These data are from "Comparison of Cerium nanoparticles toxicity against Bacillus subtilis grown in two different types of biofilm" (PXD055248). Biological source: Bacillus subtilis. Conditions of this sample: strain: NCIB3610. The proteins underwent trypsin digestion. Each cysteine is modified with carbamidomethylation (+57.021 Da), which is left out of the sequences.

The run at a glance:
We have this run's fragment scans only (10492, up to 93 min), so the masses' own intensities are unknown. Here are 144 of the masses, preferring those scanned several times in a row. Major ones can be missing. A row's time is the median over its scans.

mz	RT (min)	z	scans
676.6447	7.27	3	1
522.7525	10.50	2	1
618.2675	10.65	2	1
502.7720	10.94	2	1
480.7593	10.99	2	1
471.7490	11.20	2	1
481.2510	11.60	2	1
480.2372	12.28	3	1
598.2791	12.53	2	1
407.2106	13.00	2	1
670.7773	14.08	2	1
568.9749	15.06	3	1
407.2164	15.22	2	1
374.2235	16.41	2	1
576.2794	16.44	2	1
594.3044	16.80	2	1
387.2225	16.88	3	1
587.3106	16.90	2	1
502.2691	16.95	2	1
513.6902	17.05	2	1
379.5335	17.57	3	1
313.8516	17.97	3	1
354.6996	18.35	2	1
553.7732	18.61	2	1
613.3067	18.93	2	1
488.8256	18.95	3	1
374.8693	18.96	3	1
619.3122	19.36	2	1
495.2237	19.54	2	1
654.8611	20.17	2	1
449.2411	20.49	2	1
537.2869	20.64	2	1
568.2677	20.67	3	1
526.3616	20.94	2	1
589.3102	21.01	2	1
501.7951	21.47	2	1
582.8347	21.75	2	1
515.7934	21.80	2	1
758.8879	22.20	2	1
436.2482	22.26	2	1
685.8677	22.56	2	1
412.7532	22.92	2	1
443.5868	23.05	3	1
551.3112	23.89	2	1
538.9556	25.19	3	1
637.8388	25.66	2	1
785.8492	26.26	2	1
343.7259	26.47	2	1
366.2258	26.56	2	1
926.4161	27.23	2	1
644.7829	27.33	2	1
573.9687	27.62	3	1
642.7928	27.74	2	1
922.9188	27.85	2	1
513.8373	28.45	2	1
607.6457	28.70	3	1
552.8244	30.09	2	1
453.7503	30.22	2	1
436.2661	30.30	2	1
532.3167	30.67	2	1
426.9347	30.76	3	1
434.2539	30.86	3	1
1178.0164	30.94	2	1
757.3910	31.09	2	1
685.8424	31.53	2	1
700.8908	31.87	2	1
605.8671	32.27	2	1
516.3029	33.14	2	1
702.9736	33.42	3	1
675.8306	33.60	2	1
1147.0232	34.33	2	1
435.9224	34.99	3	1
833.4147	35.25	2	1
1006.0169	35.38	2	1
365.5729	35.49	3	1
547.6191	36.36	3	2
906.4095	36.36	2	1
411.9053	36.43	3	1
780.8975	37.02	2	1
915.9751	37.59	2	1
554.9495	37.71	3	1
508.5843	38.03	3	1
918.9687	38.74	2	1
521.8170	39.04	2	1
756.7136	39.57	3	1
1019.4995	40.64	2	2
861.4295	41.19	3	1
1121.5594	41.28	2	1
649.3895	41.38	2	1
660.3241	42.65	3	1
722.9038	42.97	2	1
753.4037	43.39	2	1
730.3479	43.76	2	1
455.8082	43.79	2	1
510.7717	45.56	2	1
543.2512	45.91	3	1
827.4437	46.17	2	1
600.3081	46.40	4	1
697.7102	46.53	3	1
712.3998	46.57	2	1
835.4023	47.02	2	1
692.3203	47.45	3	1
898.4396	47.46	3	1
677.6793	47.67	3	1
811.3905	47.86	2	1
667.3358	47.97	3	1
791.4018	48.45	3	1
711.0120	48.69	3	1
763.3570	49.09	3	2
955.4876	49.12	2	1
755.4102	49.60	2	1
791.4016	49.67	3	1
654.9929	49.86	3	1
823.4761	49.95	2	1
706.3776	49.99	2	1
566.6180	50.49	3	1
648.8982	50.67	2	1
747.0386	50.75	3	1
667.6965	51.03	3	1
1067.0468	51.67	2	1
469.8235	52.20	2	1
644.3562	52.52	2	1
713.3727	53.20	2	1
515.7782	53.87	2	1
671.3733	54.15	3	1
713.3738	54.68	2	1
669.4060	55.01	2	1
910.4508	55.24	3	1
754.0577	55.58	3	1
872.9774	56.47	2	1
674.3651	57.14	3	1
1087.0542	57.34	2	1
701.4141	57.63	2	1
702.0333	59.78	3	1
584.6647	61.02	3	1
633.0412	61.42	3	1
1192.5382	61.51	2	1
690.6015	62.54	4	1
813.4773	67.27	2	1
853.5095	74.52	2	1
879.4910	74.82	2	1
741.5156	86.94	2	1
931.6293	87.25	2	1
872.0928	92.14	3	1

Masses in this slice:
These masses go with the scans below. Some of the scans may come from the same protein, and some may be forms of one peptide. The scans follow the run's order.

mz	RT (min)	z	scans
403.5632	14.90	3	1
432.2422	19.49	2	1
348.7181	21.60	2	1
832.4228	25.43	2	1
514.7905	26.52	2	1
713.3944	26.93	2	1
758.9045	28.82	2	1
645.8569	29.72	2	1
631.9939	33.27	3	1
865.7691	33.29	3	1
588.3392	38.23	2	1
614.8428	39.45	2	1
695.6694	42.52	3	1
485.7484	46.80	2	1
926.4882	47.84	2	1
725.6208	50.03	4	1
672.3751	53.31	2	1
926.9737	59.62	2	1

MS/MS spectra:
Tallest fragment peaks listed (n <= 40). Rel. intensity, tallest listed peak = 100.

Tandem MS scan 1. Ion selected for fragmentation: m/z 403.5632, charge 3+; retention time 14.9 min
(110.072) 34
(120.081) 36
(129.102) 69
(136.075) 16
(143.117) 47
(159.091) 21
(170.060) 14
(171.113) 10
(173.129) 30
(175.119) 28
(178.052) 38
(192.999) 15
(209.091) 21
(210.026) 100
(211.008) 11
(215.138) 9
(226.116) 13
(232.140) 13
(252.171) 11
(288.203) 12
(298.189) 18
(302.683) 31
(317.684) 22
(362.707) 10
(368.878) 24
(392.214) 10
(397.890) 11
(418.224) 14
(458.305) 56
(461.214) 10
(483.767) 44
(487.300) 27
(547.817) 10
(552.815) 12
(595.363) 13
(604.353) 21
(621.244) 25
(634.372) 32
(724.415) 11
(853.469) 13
Peptide call: NKLEEHGLLR 0.99
Explained peaks: 175.119 (y1), 288.203 (y2), 458.305 (y4), 595.363 (y5), 298.189 (y5++), 724.415 (y6), 362.707 (y6++), 853.469 (y7), 483.767 (y8++), 547.817 (y9++), 418.224 (y7-H2O++), 226.116 (b2-NH3), 397.890 (precursor-NH3+++), 110.072 (Imm-H)

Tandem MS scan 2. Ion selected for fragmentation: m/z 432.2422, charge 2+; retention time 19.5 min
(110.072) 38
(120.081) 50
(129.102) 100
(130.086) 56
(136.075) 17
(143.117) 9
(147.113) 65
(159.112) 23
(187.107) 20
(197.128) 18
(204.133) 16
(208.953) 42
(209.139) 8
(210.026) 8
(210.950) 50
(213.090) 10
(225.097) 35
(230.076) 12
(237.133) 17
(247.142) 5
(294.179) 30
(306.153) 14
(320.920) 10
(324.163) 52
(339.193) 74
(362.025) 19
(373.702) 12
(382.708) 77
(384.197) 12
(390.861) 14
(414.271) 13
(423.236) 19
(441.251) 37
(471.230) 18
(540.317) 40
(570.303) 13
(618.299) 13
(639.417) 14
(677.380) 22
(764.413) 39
Peptide call: VSHVFFK 0.99
Explained peaks: 147.113 (y1), 294.179 (y2), 441.251 (y3), 540.317 (y4), 677.380 (y5), 339.193 (y5++), 764.413 (y6), 382.708 (y6++), 187.107 (b2), 324.163 (b3), 423.236 (b4), 570.303 (b5), 129.102 (y1-H2O), 130.086 (y1-NH3), 373.702 (y6-H2O++), 306.153 (b3-H2O), 159.112 (a2), 209.139 (internal-HV-CO), 225.097 (internal-SH), 237.133 (internal-HV), 247.142 (internal-VF), 110.072 (Imm-H), 120.081 (Imm-F)

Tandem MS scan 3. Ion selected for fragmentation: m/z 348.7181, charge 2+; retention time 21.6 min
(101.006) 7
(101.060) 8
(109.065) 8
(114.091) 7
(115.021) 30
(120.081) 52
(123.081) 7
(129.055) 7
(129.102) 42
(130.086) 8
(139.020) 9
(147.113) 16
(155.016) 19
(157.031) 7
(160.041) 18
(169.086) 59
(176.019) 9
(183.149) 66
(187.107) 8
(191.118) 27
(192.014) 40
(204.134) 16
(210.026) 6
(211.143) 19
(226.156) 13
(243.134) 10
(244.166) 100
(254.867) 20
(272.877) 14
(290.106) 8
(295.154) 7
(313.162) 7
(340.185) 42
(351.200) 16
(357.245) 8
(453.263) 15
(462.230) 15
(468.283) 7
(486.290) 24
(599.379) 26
Peptide call: not identified

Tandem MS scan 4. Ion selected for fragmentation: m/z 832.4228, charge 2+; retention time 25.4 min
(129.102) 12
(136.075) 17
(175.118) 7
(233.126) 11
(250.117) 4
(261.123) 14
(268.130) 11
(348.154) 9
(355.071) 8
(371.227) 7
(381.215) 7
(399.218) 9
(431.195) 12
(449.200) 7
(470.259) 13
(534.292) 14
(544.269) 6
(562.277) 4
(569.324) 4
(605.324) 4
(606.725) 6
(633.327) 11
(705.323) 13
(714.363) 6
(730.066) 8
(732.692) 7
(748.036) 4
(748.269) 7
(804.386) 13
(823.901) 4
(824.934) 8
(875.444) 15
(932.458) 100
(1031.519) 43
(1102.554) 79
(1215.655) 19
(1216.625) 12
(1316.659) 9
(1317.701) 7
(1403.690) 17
Peptide call: YPSTIAVGAVNSSNQR 0.99
Explained peaks: 175.118 (y1), 705.323 (y6), 804.386 (y7), 875.444 (y8), 932.458 (y9), 1031.519 (y10), 1102.554 (y11), 1215.655 (y12), 261.123 (b2), 348.154 (b3), 449.200 (b4), 562.277 (b5), 633.327 (b6), 431.195 (b4-H2O), 544.269 (b5-H2O), 233.126 (a2), 534.292 (a5), 605.324 (a6), 823.901 (precursor-NH3++), 470.259 (internal-PSTIA), 569.324 (internal-PSTIAV), 136.075 (Imm-Y)

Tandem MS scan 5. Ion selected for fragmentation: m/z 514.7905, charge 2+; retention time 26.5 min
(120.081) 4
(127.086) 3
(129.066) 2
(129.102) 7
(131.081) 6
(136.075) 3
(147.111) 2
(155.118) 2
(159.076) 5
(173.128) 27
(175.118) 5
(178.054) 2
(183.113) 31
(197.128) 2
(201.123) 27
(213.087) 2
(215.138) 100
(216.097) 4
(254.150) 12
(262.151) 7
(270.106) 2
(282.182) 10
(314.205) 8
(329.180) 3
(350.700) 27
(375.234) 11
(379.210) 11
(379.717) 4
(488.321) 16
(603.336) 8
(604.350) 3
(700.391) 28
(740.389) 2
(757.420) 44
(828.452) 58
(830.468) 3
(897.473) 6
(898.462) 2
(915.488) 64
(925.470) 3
Peptide call: ISAGPDLISR 0.99
Explained peaks: 175.118 (y1), 262.151 (y2), 375.234 (y3), 488.321 (y4), 603.336 (y5), 700.391 (y6), 350.700 (y6++), 757.420 (y7), 379.210 (y7++), 828.452 (y8), 915.488 (y9), 201.123 (b2), 329.180 (b4), 740.389 (y7-NH3), 897.473 (y9-H2O), 898.462 (y9-NH3), 183.113 (b2-H2O), 254.150 (b3-H2O), 173.128 (a2), 129.066 (internal-AG), 131.081 (internal-SA-CO), 159.076 (internal-SA), 213.087 (internal-PD), 216.097 (internal-SAG), 270.106 (internal-GPD), 314.205 (internal-LIS)

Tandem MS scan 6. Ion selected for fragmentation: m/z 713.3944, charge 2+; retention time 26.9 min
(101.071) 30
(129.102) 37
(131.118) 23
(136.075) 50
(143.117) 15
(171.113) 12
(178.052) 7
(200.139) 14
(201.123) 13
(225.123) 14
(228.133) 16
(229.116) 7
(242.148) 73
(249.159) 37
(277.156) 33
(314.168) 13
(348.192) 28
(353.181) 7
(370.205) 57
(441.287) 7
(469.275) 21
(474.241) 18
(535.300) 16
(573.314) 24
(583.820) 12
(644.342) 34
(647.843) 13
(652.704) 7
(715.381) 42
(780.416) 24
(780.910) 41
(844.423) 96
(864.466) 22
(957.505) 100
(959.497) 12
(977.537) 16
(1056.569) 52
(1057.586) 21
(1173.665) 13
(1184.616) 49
Peptide call: LQQVIEAAVQNGR 0.99
Explained peaks: 474.241 (y4), 573.314 (y5), 644.342 (y6), 715.381 (y7), 844.423 (y8), 957.505 (y9), 1056.569 (y10), 1184.616 (y11), 242.148 (b2), 370.205 (b3), 469.275 (b4), 314.168 (y6-NH3++), 583.820 (y11-H2O++), 647.843 (y12-H2O++), 225.123 (b2-NH3), 353.181 (b3-NH3), 143.117 (internal-AV-CO), 171.113 (internal-AV), 200.139 (internal-QV-CO), 228.133 (internal-QV), 101.071 (Imm-Q)

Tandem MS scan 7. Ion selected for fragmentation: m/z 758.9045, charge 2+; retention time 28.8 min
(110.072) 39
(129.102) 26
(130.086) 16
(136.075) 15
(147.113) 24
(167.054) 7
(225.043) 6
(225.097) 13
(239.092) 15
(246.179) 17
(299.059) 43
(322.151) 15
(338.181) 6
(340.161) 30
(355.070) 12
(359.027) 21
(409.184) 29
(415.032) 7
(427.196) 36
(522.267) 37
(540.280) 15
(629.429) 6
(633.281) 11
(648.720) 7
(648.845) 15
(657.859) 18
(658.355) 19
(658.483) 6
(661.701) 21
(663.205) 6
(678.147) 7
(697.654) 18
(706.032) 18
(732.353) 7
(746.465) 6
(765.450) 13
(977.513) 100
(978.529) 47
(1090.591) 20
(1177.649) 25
Peptide call: TTHSIPDSYGIVVK 0.99
Explained peaks: 147.113 (y1), 246.179 (y2), 765.450 (y7), 977.513 (y9), 1177.649 (y11), 657.859 (y12++), 340.161 (b3), 427.196 (b4), 540.280 (b5), 129.102 (y1-H2O), 130.086 (y1-NH3), 648.845 (y12-H2O++), 322.151 (b3-H2O), 409.184 (b4-H2O), 522.267 (b5-H2O), 225.097 (internal-HS), 338.181 (internal-HSI), 110.072 (Imm-H), 136.075 (Imm-Y), 658.355 (y12++ iso1)

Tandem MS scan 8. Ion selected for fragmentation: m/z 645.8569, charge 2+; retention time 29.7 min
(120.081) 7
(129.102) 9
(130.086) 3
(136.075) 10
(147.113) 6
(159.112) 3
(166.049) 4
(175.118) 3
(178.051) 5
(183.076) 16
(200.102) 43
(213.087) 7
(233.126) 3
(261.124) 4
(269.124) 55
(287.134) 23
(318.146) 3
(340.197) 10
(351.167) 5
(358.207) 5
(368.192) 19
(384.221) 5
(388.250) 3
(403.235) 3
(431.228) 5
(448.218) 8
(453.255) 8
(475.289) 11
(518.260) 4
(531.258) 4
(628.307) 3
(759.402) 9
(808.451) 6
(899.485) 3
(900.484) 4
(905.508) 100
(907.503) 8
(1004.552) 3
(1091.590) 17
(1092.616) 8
Peptide call: AQSVPYGISQIK 0.99
Explained peaks: 147.113 (y1), 388.250 (y3), 475.289 (y4), 808.451 (y7), 905.508 (y8), 453.255 (y8++), 1004.552 (y9), 1091.590 (y10), 200.102 (b2), 287.134 (b3), 129.102 (y1-H2O), 130.086 (y1-NH3), 183.076 (b2-NH3), 269.124 (b3-H2O), 368.192 (b4-H2O), 628.307 (b6-H2O), 233.126 (internal-PY-CO), 261.124 (internal-PY), 431.228 (internal-PYGI), 518.260 (internal-PYGIS), 136.075 (Imm-Y)

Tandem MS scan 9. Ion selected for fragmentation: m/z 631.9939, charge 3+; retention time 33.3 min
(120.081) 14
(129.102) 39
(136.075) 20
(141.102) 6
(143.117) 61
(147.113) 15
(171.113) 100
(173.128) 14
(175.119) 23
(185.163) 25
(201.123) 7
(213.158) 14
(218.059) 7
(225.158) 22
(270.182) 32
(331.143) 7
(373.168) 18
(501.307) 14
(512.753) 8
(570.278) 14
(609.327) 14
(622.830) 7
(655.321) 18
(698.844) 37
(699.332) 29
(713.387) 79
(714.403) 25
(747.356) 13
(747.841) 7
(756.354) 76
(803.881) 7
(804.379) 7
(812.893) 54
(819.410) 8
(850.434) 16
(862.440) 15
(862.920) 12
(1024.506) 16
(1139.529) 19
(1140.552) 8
Peptide call: VAVIDSGIDSSHPDLNVR 0.99
Explained peaks: 175.119 (y1), 501.307 (y4), 713.387 (y6), 850.434 (y7), 1024.506 (y9), 512.753 (y9++), 1139.529 (y10), 570.278 (y10++), 655.321 (y12++), 698.844 (y13++), 756.354 (y14++), 812.893 (y15++), 862.440 (y16++), 171.113 (b2), 270.182 (b3), 747.356 (y14-H2O++), 747.841 (y14-NH3++), 803.881 (y15-H2O++), 804.379 (y15-NH3++), 143.117 (a2), 185.163 (internal-VI-CO), 213.158 (internal-VI), 373.168 (internal-IDSG)

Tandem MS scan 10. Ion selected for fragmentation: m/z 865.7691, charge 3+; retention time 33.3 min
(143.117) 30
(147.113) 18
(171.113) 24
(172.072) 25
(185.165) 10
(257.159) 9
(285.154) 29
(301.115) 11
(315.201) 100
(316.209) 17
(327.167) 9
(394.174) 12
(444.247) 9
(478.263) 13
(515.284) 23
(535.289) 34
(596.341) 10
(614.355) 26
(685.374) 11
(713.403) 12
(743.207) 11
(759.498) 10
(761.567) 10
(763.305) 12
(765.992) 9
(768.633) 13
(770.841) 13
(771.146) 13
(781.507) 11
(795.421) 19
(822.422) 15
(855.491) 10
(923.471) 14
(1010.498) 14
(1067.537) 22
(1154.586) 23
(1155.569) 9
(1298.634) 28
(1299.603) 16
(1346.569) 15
Peptide call: AVSSGIVVAAAAGNEGSSGSTSTVGYPAK 0.99
Explained peaks: 147.113 (y1), 315.201 (y3), 478.263 (y4), 535.289 (y5), 822.422 (y8), 923.471 (y9), 1010.498 (y10), 1067.537 (y11), 1154.586 (y12), 1298.634 (y14), 171.113 (b2), 515.284 (b6), 614.355 (b7), 855.491 (b10), 327.167 (b4-H2O), 596.341 (b7-H2O), 143.117 (a2), 172.072 (internal-GN), 285.154 (internal-AAAA), 301.115 (internal-GNE)

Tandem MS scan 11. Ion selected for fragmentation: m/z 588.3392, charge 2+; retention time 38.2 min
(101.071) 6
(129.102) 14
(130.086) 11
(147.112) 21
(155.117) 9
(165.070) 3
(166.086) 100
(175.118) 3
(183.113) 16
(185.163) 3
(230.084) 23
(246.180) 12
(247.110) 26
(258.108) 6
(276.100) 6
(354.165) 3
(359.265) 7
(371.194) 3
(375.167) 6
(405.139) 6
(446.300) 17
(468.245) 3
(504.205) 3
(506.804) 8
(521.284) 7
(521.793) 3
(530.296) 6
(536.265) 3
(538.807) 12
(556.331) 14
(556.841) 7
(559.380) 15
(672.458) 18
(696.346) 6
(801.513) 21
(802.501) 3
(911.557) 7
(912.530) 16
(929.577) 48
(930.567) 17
Peptide call: VM[Oxidation]QEILSIVK 0.99
Explained peaks: 147.112 (y1), 246.180 (y2), 359.265 (y3), 446.300 (y4), 559.380 (y5), 672.458 (y6), 801.513 (y7), 929.577 (y8), 538.807 (y9++), 247.110 (b2), 375.167 (b3), 504.205 (b4), 129.102 (y1-H2O), 130.086 (y1-NH3), 911.557 (y8-H2O), 912.530 (y8-NH3), 506.804 (y9-CH4SO++), 530.296 (y9-NH3++), 183.113 (b2-CH4SO), 258.108 (internal-QE), 276.100 (internal-M[Oxidation]Q), 371.194 (internal-QEI), 405.139 (internal-M[Oxidation]QE), 101.071 (Imm-Q)

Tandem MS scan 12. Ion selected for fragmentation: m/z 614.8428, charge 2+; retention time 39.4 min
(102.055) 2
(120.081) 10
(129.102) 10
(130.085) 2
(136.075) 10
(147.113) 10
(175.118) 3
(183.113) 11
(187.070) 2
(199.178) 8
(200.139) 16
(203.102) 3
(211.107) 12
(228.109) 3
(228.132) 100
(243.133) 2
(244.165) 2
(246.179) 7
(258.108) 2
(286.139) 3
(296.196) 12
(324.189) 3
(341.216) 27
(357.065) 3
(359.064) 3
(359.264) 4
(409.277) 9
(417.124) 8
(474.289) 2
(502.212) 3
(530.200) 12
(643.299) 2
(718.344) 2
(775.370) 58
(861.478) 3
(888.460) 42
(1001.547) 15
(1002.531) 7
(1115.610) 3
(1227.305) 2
Peptide call: LNIIGEDDIVK 0.99
Explained peaks: 147.113 (y1), 246.179 (y2), 359.264 (y3), 474.289 (y4), 775.370 (y7), 888.460 (y8), 1001.547 (y9), 228.132 (b2), 341.216 (b3), 129.102 (y1-H2O), 130.085 (y1-NH3), 211.107 (b2-NH3), 324.189 (b3-NH3), 200.139 (a2), 187.070 (internal-GE), 417.124 (internal-GEDD), 102.055 (Imm-E)

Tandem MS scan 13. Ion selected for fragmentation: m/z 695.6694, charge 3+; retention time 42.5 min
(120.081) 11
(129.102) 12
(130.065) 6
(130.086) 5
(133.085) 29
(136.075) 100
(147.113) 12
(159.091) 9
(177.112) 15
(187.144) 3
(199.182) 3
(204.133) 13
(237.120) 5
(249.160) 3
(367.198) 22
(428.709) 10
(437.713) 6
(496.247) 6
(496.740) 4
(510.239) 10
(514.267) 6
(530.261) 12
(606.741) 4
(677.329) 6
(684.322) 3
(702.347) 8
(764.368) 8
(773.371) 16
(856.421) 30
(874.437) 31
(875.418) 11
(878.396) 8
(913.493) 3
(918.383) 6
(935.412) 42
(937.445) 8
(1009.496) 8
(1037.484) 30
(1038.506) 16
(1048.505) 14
Peptide call: DRLESTATYLGNSFYYGK 0.99
Explained peaks: 147.113 (y1), 204.133 (y2), 367.198 (y3), 530.261 (y4), 677.329 (y5), 764.368 (y6), 878.396 (y7), 935.412 (y8), 1048.505 (y9), 514.267 (b4), 702.347 (b6), 773.371 (b7), 874.437 (b8), 437.713 (b8++), 1037.484 (b9), 129.102 (y1-H2O), 130.086 (y1-NH3), 918.383 (y8-NH3), 496.247 (b4-H2O), 684.322 (b6-H2O), 856.421 (b8-H2O), 428.709 (b8-H2O++), 510.239 (b9-H2O++), 1009.496 (a9), 120.081 (Imm-F), 136.075 (Imm-Y)

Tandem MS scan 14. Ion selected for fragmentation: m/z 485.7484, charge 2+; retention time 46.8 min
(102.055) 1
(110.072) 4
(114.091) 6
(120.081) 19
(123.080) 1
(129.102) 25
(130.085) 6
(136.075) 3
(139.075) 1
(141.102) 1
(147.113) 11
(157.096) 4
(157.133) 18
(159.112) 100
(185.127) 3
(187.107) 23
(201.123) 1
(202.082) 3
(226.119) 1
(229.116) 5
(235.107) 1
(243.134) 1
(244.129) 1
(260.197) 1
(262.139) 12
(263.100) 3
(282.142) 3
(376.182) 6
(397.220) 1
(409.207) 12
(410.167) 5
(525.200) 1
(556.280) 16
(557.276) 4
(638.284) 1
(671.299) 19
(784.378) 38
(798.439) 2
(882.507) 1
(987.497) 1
Peptide call: SVIDFFDK 0.99
Explained peaks: 147.113 (y1), 262.139 (y2), 409.207 (y3), 556.280 (y4), 671.299 (y5), 784.378 (y6), 187.107 (b2), 129.102 (y1-H2O), 130.085 (y1-NH3), 244.129 (y2-H2O), 159.112 (a2), 201.123 (internal-ID-CO), 229.116 (internal-ID), 235.107 (internal-DF-CO), 263.100 (internal-DF), 410.167 (internal-DFF), 525.200 (internal-DFFD), 120.081 (Imm-F)

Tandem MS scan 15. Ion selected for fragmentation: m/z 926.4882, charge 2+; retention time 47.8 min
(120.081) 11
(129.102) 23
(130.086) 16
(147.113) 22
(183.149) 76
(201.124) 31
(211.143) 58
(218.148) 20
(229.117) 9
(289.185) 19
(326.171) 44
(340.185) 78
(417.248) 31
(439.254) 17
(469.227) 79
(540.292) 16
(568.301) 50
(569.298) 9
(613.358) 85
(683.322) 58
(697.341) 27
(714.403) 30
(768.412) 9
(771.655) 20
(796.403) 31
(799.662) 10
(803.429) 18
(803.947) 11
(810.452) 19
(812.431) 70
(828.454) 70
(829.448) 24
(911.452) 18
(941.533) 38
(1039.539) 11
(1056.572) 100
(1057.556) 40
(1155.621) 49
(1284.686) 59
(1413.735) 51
Peptide call: DLPLEEVDINTPVQAAK 0.99
Explained peaks: 147.113 (y1), 218.148 (y2), 289.185 (y3), 417.248 (y4), 613.358 (y6), 714.403 (y7), 828.454 (y8), 941.533 (y9), 1056.572 (y10), 1155.621 (y11), 1284.686 (y12), 1413.735 (y13), 812.431 (y15++), 229.117 (b2), 326.171 (b3), 439.254 (b4), 568.301 (b5), 697.341 (b6), 796.403 (b7), 911.452 (b8), 129.102 (y1-H2O), 130.086 (y1-NH3), 810.452 (y8-H2O), 1039.539 (y10-NH3), 803.429 (y15-H2O++), 201.124 (a2), 768.412 (a7), 183.149 (internal-LP-CO), 211.143 (internal-LP), 340.185 (internal-PLE), 469.227 (internal-PLEE), 683.322 (internal-PLEEVD)

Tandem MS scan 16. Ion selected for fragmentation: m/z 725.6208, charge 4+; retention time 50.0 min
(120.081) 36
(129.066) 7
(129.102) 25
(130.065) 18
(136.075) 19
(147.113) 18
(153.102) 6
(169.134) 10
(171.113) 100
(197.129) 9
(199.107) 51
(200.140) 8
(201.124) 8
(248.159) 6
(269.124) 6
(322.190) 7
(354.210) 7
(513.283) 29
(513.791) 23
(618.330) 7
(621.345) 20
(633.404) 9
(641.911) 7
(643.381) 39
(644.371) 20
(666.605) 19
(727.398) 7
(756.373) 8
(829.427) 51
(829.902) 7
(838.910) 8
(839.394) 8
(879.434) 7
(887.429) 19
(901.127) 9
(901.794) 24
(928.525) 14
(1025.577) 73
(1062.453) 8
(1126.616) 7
Peptide call: TPPGNIVHTGDFKFDFTPVGEPANLTK 0.90
Explained peaks: 147.113 (y1), 248.159 (y2), 643.381 (y6), 322.190 (y6++), 829.427 (y8), 928.525 (y9), 1025.577 (y10), 513.283 (y10++), 1126.616 (y11), 901.127 (y25+++), 199.107 (b2), 756.373 (b14++), 887.429 (b16++), 129.102 (y1-H2O), 171.113 (a2), 169.134 (internal-PV-CO), 197.129 (internal-PV), 269.124 (internal-PGN), 618.330 (internal-PGNIVH), 120.081 (Imm-F)

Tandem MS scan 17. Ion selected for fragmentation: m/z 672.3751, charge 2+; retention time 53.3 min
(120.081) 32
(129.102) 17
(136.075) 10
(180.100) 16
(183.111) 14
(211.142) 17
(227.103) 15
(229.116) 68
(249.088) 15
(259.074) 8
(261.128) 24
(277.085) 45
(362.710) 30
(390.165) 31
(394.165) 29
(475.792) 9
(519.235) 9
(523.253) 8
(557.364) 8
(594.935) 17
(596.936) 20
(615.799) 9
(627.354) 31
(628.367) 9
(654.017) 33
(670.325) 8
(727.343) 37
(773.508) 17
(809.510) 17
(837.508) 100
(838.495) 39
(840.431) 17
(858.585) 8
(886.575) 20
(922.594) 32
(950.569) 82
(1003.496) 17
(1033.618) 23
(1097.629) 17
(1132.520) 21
Peptide call: RPM[Oxidation]ILPIIM[Oxidation]EV 0.98
Explained peaks: 394.165 (y3), 627.354 (b5), 362.710 (b6++), 837.508 (b7), 950.569 (b8), 475.792 (b8++), 1097.629 (b9), 229.116 (y2-H2O), 1033.618 (b9-CH4SO), 390.165 (internal-IM[Oxidation]E)

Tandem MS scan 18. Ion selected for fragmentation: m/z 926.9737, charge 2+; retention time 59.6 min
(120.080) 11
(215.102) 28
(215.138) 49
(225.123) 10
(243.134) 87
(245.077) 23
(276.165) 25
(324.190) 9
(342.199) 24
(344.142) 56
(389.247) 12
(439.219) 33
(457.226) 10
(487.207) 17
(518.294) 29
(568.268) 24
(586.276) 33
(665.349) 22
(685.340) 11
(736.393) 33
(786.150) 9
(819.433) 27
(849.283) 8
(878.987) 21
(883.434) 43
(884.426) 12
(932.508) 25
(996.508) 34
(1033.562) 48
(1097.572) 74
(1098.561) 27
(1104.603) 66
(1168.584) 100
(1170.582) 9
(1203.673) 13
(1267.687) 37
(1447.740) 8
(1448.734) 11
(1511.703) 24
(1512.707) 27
Peptide call: ELVDEVATLM[Oxidation]AFEITR 0.99
Explained peaks: 276.165 (y2), 389.247 (y3), 518.294 (y4), 665.349 (y5), 736.393 (y6), 883.434 (y7), 996.508 (y8), 1097.572 (y9), 1168.584 (y10), 1267.687 (y11), 1511.703 (y13), 243.134 (b2), 342.199 (b3), 457.226 (b4), 586.276 (b5), 685.340 (b6), 819.433 (y7-CH4SO), 1033.562 (y9-CH4SO), 1104.603 (y10-CH4SO), 1203.673 (y11-CH4SO), 1447.740 (y13-CH4SO), 225.123 (b2-H2O), 324.190 (b3-H2O), 439.219 (b4-H2O), 568.268 (b5-H2O), 1170.582 (b11-H2O), 215.138 (a2), 215.102 (internal-VD), 245.077 (internal-DE), 344.142 (internal-VDE), 120.080 (Imm-F), 1448.734 (y13-CH4SO iso1), 1512.707 (y13 iso1)

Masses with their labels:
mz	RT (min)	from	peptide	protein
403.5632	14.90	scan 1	NKLEEHGLLR	rnjA
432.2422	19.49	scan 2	VSHVFFK	dctA
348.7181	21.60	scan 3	no label	-
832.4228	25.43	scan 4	YPSTIAVGAVNSSNQR	aprE
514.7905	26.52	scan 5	ISAGPDLISR	rnjA
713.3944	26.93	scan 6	LQQVIEAAVQNGR	rnjA
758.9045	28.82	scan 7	TTHSIPDSYGIVVK	rnjA
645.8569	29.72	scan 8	AQSVPYGISQIK	aprE
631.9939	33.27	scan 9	VAVIDSGIDSSHPDLNVR	aprE
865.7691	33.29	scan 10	AVSSGIVVAAAAGNEGSSGSTSTVGYPAK	aprE
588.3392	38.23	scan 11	VM[Oxidation]QEILSIVK	licT
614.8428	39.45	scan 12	LNIIGEDDIVK	rnjA
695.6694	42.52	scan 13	DRLESTATYLGNSFYYGK	aprE
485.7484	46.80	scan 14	SVIDFFDK	dctA
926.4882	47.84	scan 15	DLPLEEVDINTPVQAAK	upp
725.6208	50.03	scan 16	TPPGNIVHTGDFKFDFTPVGEPANLTK	rnjA
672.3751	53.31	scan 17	RPM[Oxidation]ILPIIM[Oxidation]EV	rnjA
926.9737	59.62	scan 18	ELVDEVATLM[Oxidation]AFEITR	upp

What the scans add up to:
- Scans 1, 5, 6, 7, 12, 16 and 17: 7 peptides of Ribonuclease J1 (rnjA, Q45493). These scans cover residues 106-115, 119-129, 140-180, 238-250, 480-489 and 545-555 of its 555 residues.
- Scans 2 and 14: 2 peptides of C4-dicarboxylate transport protein (dctA, P96603). These scans cover residues 170-184 of its 421 residues.
- Scans 4, 8, 9, 10 and 13: 5 peptides of Subtilisin E (aprE, P04189). These scans cover residues 107-118, 134-151, 248-292 and 354-371 of its 381 residues.
- Scans 15 and 18: 2 peptides of Uracil phosphoribosyltransferase (upp, P39149). These scans cover residues 31-63 of its 209 residues.